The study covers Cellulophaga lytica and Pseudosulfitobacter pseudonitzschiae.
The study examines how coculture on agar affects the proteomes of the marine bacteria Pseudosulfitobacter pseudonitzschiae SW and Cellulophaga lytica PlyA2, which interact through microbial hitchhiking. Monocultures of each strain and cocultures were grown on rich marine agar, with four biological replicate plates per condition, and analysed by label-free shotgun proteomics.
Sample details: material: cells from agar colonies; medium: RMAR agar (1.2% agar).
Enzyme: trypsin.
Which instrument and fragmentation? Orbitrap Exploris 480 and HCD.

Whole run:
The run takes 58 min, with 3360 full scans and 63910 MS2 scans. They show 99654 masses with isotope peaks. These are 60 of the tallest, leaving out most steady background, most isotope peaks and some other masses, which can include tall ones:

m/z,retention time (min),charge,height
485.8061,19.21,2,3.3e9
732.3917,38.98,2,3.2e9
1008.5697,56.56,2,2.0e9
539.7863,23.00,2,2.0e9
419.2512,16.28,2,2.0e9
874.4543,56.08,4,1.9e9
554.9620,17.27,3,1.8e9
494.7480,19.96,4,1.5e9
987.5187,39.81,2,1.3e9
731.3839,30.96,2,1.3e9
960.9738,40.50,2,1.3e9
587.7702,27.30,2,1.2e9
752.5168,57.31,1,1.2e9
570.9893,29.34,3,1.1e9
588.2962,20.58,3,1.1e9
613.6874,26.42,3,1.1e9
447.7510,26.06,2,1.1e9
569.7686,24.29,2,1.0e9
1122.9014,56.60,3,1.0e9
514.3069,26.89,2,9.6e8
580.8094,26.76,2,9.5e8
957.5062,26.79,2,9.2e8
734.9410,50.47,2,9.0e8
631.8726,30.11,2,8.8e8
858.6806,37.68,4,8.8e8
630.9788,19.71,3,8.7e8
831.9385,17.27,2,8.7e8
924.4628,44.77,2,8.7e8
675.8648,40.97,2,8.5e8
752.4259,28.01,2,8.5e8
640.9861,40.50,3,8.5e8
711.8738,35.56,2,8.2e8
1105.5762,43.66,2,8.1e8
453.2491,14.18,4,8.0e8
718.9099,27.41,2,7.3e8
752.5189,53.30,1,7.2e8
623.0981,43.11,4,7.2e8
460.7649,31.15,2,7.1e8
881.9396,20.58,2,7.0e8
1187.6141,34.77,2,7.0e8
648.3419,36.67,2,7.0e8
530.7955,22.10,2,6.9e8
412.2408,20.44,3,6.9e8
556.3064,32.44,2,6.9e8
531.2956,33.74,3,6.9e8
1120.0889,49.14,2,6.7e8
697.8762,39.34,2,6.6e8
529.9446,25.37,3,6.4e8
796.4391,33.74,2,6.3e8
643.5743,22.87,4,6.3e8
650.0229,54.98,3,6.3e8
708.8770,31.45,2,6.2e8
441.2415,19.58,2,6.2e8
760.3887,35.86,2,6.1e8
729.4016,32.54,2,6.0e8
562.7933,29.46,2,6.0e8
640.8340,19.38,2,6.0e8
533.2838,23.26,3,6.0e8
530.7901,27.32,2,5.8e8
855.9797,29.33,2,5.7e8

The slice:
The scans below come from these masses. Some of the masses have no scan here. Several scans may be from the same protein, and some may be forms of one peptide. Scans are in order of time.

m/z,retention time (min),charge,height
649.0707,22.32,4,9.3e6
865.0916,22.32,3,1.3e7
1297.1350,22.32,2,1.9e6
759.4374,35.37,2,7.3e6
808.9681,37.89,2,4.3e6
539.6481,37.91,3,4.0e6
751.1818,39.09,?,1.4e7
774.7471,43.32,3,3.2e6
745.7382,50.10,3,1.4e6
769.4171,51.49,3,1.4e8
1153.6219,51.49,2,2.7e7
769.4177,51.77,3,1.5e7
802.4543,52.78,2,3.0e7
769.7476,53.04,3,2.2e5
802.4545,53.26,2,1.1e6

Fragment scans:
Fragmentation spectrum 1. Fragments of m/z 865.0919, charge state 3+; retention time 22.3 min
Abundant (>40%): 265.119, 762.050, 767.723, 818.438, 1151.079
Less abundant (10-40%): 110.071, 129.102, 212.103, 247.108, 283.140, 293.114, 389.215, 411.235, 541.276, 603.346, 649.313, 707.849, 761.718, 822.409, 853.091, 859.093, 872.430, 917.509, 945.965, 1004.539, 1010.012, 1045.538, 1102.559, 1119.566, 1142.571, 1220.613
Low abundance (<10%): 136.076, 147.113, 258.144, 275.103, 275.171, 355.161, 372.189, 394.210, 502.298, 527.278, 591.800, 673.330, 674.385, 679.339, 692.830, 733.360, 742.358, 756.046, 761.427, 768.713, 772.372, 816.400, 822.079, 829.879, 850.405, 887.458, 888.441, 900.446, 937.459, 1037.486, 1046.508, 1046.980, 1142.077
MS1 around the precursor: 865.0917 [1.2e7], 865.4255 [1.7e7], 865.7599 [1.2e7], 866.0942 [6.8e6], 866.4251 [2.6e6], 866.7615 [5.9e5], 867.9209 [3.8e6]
Rank 1: EYPNAKFTVEGHTDSVGSATLNQK 0.99
Annotation:
- Imm-H, 110.071
- y1-18, 129.102
- Imm-Y, 136.076
- y1, 147.113
- int. PN, 212.103
- y2-17, 258.144
- a2, 265.119
- b2-18, 275.103
- y2, 275.171
- int. PNA, 283.140
- b2, 293.114
- y3-17, 372.189
- y3, 389.215
- int. PNAK, 411.235
- y4, 502.298
- y5, 603.346
- y6, 674.385
- y13^2+, 679.339
- y14^2+, 707.849
- y22^3+, 767.723
- y15^2+, 772.372
- y8, 818.438
- y23^3+, 822.079
- y23^3+ iso1, 822.409
- b15-18^2+, 829.879
- b7, 850.405
- parent-18^3+, 859.093
- y17^2+, 872.430
- y9, 917.509
- y18-17^2+, 937.459
- y18^2+, 945.965
- y10, 1004.539
- y19^2+, 1010.012
- b20-18^2+, 1037.486
- y20^2+, 1045.538
- y21^2+, 1102.559
- y11, 1119.566
- y22-18^2+, 1142.077
- y22-17^2+, 1142.571
- y22^2+, 1151.079
- y12, 1220.613

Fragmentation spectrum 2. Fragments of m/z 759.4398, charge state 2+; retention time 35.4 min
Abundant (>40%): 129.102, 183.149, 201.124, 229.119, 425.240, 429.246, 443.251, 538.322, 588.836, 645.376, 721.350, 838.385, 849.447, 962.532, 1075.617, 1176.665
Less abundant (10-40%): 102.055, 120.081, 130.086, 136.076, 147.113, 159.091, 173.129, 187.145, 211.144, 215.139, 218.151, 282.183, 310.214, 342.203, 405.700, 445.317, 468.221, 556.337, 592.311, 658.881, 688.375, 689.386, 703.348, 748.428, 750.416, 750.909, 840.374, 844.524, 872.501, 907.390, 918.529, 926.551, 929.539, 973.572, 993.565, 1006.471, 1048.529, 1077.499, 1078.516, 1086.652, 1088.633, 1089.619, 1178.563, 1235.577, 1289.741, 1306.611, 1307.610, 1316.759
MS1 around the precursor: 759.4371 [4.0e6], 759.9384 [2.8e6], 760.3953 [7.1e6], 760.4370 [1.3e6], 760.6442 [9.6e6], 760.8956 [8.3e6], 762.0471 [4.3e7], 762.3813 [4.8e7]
Rank 1: DIITILKEYPNAK 0.90
Annotation:
- Imm-E, 102.055
- y1-18, 129.102
- y1-17, 130.086
- Imm-Y, 136.076
- y1, 147.113
- int. IT-28, 187.145
- a2, 201.124
- int. IT, 215.139
- y2, 218.151
- b2, 229.119
- b3, 342.203
- b4-18, 425.240
- y4, 429.246
- b4, 443.251
- b5, 556.337
- y10^2+, 588.836
- y5, 592.311
- y11^2+, 645.376
- y6-18, 703.348
- y6, 721.350
- y7, 849.447
- b8, 926.551
- y8, 962.532
- y9, 1075.617
- b9, 1089.619
- y10, 1176.665
- y11, 1289.741

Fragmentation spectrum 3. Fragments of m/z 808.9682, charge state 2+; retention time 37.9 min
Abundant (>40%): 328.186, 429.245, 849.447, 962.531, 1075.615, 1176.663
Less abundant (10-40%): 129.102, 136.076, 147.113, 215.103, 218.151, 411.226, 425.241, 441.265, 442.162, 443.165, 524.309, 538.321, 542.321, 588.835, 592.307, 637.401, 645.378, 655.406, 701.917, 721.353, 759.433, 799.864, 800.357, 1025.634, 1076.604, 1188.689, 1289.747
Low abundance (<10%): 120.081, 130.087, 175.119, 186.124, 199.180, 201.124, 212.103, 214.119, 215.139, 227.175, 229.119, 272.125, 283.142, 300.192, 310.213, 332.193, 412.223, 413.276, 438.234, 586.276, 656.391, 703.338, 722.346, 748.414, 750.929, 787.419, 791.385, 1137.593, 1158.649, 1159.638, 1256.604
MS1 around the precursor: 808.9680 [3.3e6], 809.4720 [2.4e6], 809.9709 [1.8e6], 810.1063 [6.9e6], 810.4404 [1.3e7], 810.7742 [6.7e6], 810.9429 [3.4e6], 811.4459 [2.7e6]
Against scan 2, this peptide measures about 99.06 Da heavier. Shared peaks include that scan's y6, y7, y8, y9, y10, y10^2+, y11 and y11^2+. Moved by the same mass: that scan's b4 to 542.321 (b5 here), b5 to 655.406 (b6 here), b9 to 1188.689 (b10 here).
Rank 1: VDIITILKEYPNAK 0.99
Annotation:
- y1-18, 129.102
- y1-17, 130.087
- Imm-Y, 136.076
- y1, 147.113
- int. II-28, 199.180
- y2-17, 201.124
- int. PN, 212.103
- b2, 215.103
- int. IT, 215.139
- y2, 218.151
- int. II, 227.175
- int. DI, 229.119
- int. PNA, 283.142
- a3, 300.192
- b3, 328.186
- y3, 332.193
- y4-17, 412.223
- y4, 429.245
- b5-18, 524.309
- b5, 542.321
- y10^2+, 588.835
- y5, 592.307
- y11^2+, 645.378
- b6, 655.406
- y12^2+, 701.917
- y6-18, 703.338
- y6, 721.353
- y13^2+, 759.433
- y7, 849.447
- y8, 962.531
- b9, 1025.634
- y9, 1075.615
- y10-18, 1158.649
- y10-17, 1159.638
- y10, 1176.663
- b10, 1188.689
- y11, 1289.747

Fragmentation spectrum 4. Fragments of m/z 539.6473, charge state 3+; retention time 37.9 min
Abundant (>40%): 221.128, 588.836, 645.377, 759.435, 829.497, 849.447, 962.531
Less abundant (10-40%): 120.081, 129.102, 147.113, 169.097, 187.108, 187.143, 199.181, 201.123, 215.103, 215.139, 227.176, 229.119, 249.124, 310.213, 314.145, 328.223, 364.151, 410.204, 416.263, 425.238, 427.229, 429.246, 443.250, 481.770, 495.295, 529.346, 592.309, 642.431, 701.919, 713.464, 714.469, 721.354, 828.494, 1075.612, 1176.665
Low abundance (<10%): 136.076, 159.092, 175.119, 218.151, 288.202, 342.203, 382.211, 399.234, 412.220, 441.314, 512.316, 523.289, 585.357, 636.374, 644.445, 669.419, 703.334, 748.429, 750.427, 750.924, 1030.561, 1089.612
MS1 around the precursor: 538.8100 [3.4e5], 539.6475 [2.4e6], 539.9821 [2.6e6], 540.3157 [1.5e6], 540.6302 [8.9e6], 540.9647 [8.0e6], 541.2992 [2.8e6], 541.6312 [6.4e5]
The same neutral mass as scan 3, at another charge and at about the same time. The peaks in common include that scan's y7, y8, y9, y10, y10^2+, y11^2+, y12^2+ and y13^2+.
Rank 1: VDIITILKEYPNAK 0.99
Annotation:
- y1-18, 129.102
- Imm-Y, 136.076
- y1, 147.113
- a2, 187.108
- int. IT-28, 187.143
- int. II-28, 199.181
- y2-17, 201.123
- b2, 215.103
- int. IT, 215.139
- y2, 218.151
- int. II, 227.176
- int. DI, 229.119
- int. IIT-18, 310.213
- int. IIT, 328.223
- int. DII, 342.203
- y4-17, 412.220
- y4, 429.246
- int. DIIT, 443.250
- y8^2+, 481.770
- y10^2+, 588.836
- y5, 592.309
- y11-18^2+, 636.374
- y11^2+, 645.377
- y12^2+, 701.919
- y6, 721.354
- y13-18^2+, 750.427
- y13-17^2+, 750.924
- y13^2+, 759.435
- y7, 849.447
- y8, 962.531
- y9, 1075.612
- y10, 1176.665

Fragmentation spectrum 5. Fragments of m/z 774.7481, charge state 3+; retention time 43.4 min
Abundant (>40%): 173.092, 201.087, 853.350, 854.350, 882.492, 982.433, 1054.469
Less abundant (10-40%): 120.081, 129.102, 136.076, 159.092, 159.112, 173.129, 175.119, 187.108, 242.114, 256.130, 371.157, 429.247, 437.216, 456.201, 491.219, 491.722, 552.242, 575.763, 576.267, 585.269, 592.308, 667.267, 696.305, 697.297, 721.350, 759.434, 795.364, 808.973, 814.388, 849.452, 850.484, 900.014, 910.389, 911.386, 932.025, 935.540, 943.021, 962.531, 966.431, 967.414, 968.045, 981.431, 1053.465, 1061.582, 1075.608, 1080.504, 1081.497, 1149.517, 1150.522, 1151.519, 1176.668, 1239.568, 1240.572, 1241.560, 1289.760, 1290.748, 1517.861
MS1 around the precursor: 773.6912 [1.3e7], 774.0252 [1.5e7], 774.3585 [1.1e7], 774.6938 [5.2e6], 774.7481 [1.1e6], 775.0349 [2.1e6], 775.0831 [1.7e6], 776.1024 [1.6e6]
Compared with scan 3, the neutral mass is about 705.30 Da heavier. Recurring here: that scan's y5, y6, y7, y8, y9, y10, y11 and y13^2+.
Rank 1: AESTAVM(ox)VDIITILKEYPNAK 0.99
Annotation:
- y1-18, 129.102
- Imm-Y, 136.076
- a2, 173.092
- b2, 201.087
- b4-18, 371.157
- y4, 429.247
- y5, 592.308
- y6, 721.350
- y13^2+, 759.434
- y14^2+, 808.973
- y7, 849.452
- y15-64^2+, 850.484
- y15^2+, 882.492
- y16^2+, 932.025
- y8, 962.531
- y19^2+, 1061.582
- y9, 1075.608
- y10, 1176.668
- y11, 1289.760
- y13, 1517.861

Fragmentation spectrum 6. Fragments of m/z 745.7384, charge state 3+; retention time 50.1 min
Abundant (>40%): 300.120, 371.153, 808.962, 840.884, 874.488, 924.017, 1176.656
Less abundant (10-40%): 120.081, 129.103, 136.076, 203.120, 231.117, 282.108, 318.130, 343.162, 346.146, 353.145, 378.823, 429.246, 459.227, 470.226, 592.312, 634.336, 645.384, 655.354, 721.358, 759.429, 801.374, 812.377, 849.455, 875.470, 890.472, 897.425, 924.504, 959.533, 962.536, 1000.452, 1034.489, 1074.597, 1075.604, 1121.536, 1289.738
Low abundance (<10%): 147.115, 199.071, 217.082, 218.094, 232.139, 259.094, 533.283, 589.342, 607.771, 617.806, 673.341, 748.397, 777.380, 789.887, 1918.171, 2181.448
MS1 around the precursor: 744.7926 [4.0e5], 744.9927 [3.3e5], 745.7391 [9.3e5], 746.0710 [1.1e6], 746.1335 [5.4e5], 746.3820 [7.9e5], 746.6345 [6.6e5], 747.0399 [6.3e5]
Relative to scan 3, the neutral mass is about 618.27 Da heavier. Recurring here: that scan's y6, y7, y8, y9, y10, y11, y11^2+ and y13^2+.
Rank 1: ESTAVMVDIITILKEYPNAK 0.99
Annotation:
- y1-18, 129.103
- Imm-Y, 136.076
- y1, 147.115
- b2-18, 199.071
- int. VM-28, 203.120
- b2, 217.082
- int. VM, 231.117
- b3-18, 300.120
- b3, 318.130
- b4-18, 371.153
- y4, 429.246
- int. MVDI, 459.227
- b5-18, 470.226
- y5, 592.312
- y11^2+, 645.384
- y6, 721.358
- y13^2+, 759.429
- y14^2+, 808.962
- y7, 849.455
- y15^2+, 874.488
- y16^2+, 924.017
- y17^2+, 959.533
- y8, 962.536
- y9, 1075.604
- y10, 1176.656
- y11, 1289.738

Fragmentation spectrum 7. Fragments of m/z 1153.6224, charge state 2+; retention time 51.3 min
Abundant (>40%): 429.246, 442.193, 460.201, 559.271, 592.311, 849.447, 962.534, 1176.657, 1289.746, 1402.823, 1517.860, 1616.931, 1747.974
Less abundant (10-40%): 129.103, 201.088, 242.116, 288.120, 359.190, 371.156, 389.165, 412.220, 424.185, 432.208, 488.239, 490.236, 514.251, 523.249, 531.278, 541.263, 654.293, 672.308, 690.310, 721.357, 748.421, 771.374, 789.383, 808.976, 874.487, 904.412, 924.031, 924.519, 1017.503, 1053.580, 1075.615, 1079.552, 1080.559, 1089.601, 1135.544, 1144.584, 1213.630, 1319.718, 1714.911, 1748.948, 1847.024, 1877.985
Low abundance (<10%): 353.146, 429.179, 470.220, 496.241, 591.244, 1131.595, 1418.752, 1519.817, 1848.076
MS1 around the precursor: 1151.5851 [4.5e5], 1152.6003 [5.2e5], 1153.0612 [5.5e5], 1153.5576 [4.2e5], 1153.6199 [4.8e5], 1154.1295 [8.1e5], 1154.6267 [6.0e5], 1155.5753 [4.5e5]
Compared with scan 5, the neutral mass is about 15.99 Da lighter. Recurring here: scan 5's y6, y7, y8, y9, y10, y11, y13 and y14^2+. Shifted by that mass, divided by the ion's charge: scan 5's y15^2+ to 874.487, y16^2+ to 924.031, y19^2+ to 1053.580.
Rank 1: AESTAVMVDIITILKEYPNAK 0.99
Annotation:
- y1-18, 129.103
- b2, 201.088
- b3, 288.120
- int. STAV, 359.190
- b4-18, 371.156
- b4, 389.165
- y4-17, 412.220
- y4, 429.246
- a5, 432.208
- b5-18, 442.193
- b5, 460.201
- a6, 531.278
- b6-18, 541.263
- b6, 559.271
- y5, 592.311
- b7-18, 672.308
- b7, 690.310
- y6, 721.357
- b8-18, 771.374
- b8, 789.383
- y14^2+, 808.976
- y7, 849.447
- y15^2+, 874.487
- b9, 904.412
- y16^2+, 924.031
- y8, 962.534
- b10, 1017.503
- y19^2+, 1053.580
- y9, 1075.615
- b20^2+, 1080.559
- y10, 1176.657
- b12-18, 1213.630
- y11, 1289.746
- y12, 1402.823
- y13, 1517.860
- y14, 1616.931
- b16, 1714.911
- y15, 1747.974
- y16, 1847.024
- b17, 1877.985

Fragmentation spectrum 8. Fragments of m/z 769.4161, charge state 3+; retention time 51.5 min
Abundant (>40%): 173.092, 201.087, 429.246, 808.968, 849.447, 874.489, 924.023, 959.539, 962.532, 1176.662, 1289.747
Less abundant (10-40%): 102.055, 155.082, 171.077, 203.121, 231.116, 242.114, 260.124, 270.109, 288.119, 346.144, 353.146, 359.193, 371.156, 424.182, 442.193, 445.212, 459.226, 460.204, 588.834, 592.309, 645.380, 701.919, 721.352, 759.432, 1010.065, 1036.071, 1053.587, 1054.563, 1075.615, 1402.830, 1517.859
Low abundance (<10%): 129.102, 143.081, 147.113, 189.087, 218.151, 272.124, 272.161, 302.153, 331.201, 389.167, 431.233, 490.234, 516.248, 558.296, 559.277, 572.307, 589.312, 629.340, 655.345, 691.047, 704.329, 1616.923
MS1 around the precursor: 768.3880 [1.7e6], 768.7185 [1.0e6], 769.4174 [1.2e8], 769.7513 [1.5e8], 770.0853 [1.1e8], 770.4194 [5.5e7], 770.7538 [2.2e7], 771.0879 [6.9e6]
The same neutral mass as scan 7, at another charge and at about the same time. Shared peaks include scan 7's y11, y12, y13, y14, y14^2+, y15^2+, y16^2+ and y19^2+.
Rank 1: AESTAVMVDIITILKEYPNAK 0.99
Annotation:
- Imm-E, 102.055
- y1-18, 129.102
- y1, 147.113
- int. ST-18, 171.077
- a2, 173.092
- int. ST, 189.087
- b2, 201.087
- int. VM-28, 203.121
- y2, 218.151
- int. VM, 231.116
- a3, 260.124
- b3-18, 270.109
- int. TAV, 272.161
- b3, 288.119
- int. AVM, 302.153
- int. MVD, 346.144
- int. STAV, 359.193
- b4-18, 371.156
- b4, 389.167
- y4, 429.246
- b5-18, 442.193
- int. VMVD, 445.212
- int. MVDI, 459.226
- b5, 460.204
- b6, 559.277
- y10^2+, 588.834
- y5, 592.309
- y11^2+, 645.380
- y12^2+, 701.919
- y6-17, 704.329
- y6, 721.352
- y13^2+, 759.432
- y14^2+, 808.968
- y7, 849.447
- y15^2+, 874.489
- y16^2+, 924.023
- y17^2+, 959.539
- y8, 962.532
- y18^2+, 1010.065
- y19^2+, 1053.587
- y9, 1075.615
- y10, 1176.662
- y11, 1289.747
- y12, 1402.830
- y13, 1517.859
- y14, 1616.923

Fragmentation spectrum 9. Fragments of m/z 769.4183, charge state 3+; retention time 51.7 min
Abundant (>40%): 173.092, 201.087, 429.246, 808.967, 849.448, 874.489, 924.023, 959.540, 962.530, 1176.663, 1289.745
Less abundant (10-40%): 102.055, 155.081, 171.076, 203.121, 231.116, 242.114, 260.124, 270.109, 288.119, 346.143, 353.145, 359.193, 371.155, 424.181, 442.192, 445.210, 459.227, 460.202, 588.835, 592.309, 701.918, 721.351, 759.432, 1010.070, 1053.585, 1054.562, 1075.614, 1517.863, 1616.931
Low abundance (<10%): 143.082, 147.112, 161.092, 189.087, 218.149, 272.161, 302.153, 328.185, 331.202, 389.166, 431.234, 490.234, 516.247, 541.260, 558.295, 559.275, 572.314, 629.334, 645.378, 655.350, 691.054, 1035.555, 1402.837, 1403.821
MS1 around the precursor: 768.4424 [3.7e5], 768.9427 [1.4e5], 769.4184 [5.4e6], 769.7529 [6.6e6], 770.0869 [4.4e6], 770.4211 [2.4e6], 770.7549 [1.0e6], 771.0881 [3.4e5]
Same neutral mass as scan 7, at another charge and at about the same time. Recurring here: that scan's y11, y12, y13, y14, y14^2+, y15^2+, y16^2+ and y19^2+.
Rank 1: AESTAVMVDIITILKEYPNAK 0.99
Annotation:
- Imm-E, 102.055
- y1, 147.112
- int. ST-28, 161.092
- int. ST-18, 171.076
- a2, 173.092
- int. ST, 189.087
- b2, 201.087
- int. VM-28, 203.121
- y2, 218.149
- int. VM, 231.116
- a3, 260.124
- b3-18, 270.109
- int. TAV, 272.161
- b3, 288.119
- int. AVM, 302.153
- int. VDI, 328.185
- int. MVD, 346.143
- int. STAV, 359.193
- b4-18, 371.155
- b4, 389.166
- y4, 429.246
- b5-18, 442.192
- int. VMVD, 445.210
- int. MVDI, 459.227
- b5, 460.202
- b6-18, 541.260
- b6, 559.275
- y10^2+, 588.835
- y5, 592.309
- y11^2+, 645.378
- y12^2+, 701.918
- y6, 721.351
- y13^2+, 759.432
- y14^2+, 808.967
- y7, 849.448
- y15^2+, 874.489
- y16^2+, 924.023
- y17^2+, 959.540
- y8, 962.530
- y18^2+, 1010.070
- y19^2+, 1053.585
- y9, 1075.614
- y10, 1176.663
- y11, 1289.745
- y12, 1402.837
- y13, 1517.863
- y14, 1616.931

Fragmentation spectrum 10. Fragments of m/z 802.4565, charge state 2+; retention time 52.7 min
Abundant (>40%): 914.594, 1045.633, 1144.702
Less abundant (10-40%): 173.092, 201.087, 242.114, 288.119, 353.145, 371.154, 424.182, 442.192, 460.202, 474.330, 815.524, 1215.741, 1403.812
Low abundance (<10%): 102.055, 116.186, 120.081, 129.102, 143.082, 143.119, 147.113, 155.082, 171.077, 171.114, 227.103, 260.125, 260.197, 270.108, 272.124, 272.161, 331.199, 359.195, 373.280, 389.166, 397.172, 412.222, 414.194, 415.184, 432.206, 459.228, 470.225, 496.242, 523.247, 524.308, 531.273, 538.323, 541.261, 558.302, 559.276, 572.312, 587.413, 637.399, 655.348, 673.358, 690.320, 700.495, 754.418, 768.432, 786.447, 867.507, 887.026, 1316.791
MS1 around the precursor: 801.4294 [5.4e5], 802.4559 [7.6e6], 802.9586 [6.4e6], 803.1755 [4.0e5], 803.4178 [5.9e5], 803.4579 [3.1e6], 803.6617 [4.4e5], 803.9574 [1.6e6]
Relative to scan 8, the neutral mass is about 702.33 Da lighter. Shared peaks include scan 8's b2, b3, b4, b5, b6 and y1. Shifted by that mass: scan 8's y8 to 260.197 (y2 here), y9 to 373.280 (y3 here), y10 to 474.330 (y4 here), y11 to 587.413 (y5 here), y12 to 700.495 (y6 here).
Rank 1: AESTAVMVDIITILK 0.99
Annotation:
- Imm-E, 102.055
- y1-18, 129.102
- int. AV-28, 143.119
- y1, 147.113
- int. AV, 171.114
- a2, 173.092
- b2, 201.087
- a3, 260.125
- y2, 260.197
- b3-18, 270.108
- int. TAV, 272.161
- b3, 288.119
- int. STAV, 359.195
- b4-18, 371.154
- y3, 373.280
- b4, 389.166
- a5, 432.206
- b5-18, 442.192
- int. MVDI, 459.228
- b5, 460.202
- y4, 474.330
- b6-18, 541.261
- b6, 559.276
- y5, 587.413
- b7, 690.320
- y6, 700.495
- y7, 815.524
- y8, 914.594
- y9, 1045.633
- y10, 1144.702
- y11, 1215.741
- y12, 1316.791
- y13, 1403.812

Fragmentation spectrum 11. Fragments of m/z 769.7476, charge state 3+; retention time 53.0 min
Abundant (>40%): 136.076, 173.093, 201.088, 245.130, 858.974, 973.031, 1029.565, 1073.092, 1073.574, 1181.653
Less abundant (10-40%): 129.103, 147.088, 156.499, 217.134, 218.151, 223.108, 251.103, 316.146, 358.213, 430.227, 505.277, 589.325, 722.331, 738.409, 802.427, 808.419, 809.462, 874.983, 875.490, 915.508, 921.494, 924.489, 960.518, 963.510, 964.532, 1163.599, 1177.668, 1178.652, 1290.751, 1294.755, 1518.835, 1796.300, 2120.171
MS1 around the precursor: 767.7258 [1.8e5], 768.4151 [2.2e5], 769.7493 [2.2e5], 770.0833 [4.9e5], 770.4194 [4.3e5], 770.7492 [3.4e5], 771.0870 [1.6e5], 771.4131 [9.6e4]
Compared with scan 9, the neutral mass is about 0.99 Da heavier. Shared peaks include that scan's b2 and y2. Shifted by that mass, divided by the ion's charge: that scan's y4 to 430.227, y6 to 722.331, y8 to 963.510, y10 to 1177.668, y10^2+ to 589.325.
Rank 1: AESTAVMVDIITILKEYPN(deam)AK 0.98
Annotation:
- y1-18, 129.103
- Imm-Y, 136.076
- a2, 173.093
- b2, 201.088
- y2, 218.151
- y3-17, 316.146
- y4, 430.227
- y10^2+, 589.325
- y6, 722.331
- y14^2+, 809.462
- y15^2+, 874.983
- y15^2+ iso1, 875.490
- y16-18^2+, 915.508
- y8, 963.510
- y10, 1177.668
- y11, 1290.751
- y13, 1518.835

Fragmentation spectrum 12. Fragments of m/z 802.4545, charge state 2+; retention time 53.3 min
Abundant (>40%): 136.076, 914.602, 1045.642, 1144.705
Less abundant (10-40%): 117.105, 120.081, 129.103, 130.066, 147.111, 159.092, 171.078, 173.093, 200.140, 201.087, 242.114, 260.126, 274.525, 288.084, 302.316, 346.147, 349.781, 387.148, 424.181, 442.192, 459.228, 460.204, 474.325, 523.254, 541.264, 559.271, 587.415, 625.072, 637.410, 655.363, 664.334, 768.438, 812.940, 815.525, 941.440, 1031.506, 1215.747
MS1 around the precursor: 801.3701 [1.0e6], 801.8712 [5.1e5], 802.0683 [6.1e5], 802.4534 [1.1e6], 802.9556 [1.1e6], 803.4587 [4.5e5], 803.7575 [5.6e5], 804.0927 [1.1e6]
Same precursor as scan 10. Shared peaks include scan 10's y1, y4, y5, y7, y8, y9, y10 and y11.
Rank 1: AESTAVMVDIITILK 0.99
Annotation:
- y1-18, 129.103
- y1, 147.111
- a2, 173.093
- b2, 201.087
- a3, 260.126
- b5-18, 442.192
- int. MVDI, 459.228
- b5, 460.204
- y4, 474.325
- b6-18, 541.264
- b6, 559.271
- y5, 587.415
- y7, 815.525
- y8, 914.602
- y9, 1045.642
- y10, 1144.705
- y11, 1215.747

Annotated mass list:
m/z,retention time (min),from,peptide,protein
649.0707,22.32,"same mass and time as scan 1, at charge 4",EYPNAKFTVEGHTDSVGSATLNQK,OmpA/MotB domain protein (F0RGP2)
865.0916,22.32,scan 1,EYPNAKFTVEGHTDSVGSATLNQK,OmpA/MotB domain protein (F0RGP2)
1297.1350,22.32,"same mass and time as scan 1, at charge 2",EYPNAKFTVEGHTDSVGSATLNQK,OmpA/MotB domain protein (F0RGP2)
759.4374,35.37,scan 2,DIITILKEYPNAK,OmpA/MotB domain protein (F0RGP2)
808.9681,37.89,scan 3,VDIITILKEYPNAK,OmpA/MotB domain protein (F0RGP2)
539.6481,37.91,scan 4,VDIITILKEYPNAK,OmpA/MotB domain protein (F0RGP2)
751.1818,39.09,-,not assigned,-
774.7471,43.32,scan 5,AESTAVM(ox)VDIITILKEYPNAK,OmpA/MotB domain protein (F0RGP2)
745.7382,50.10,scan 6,ESTAVMVDIITILKEYPNAK,OmpA/MotB domain protein (F0RGP2)
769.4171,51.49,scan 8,AESTAVMVDIITILKEYPNAK,OmpA/MotB domain protein (F0RGP2)
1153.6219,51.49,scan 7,AESTAVMVDIITILKEYPNAK,OmpA/MotB domain protein (F0RGP2)
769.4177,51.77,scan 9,AESTAVMVDIITILKEYPNAK,OmpA/MotB domain protein (F0RGP2)
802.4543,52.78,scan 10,AESTAVMVDIITILK,OmpA/MotB domain protein (F0RGP2)
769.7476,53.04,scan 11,AESTAVMVDIITILKEYPN(deam)AK,OmpA/MotB domain protein (F0RGP2)
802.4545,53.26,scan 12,AESTAVMVDIITILK,OmpA/MotB domain protein (F0RGP2)

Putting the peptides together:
- Scans 1, 2, 3, 4, 5, 6, 7, 8, 9, 10, 11 and 12: 6 peptides of OmpA/MotB domain protein (Celly_1243, F0RGP2). These scans cover residues 359-397 of its 452 residues.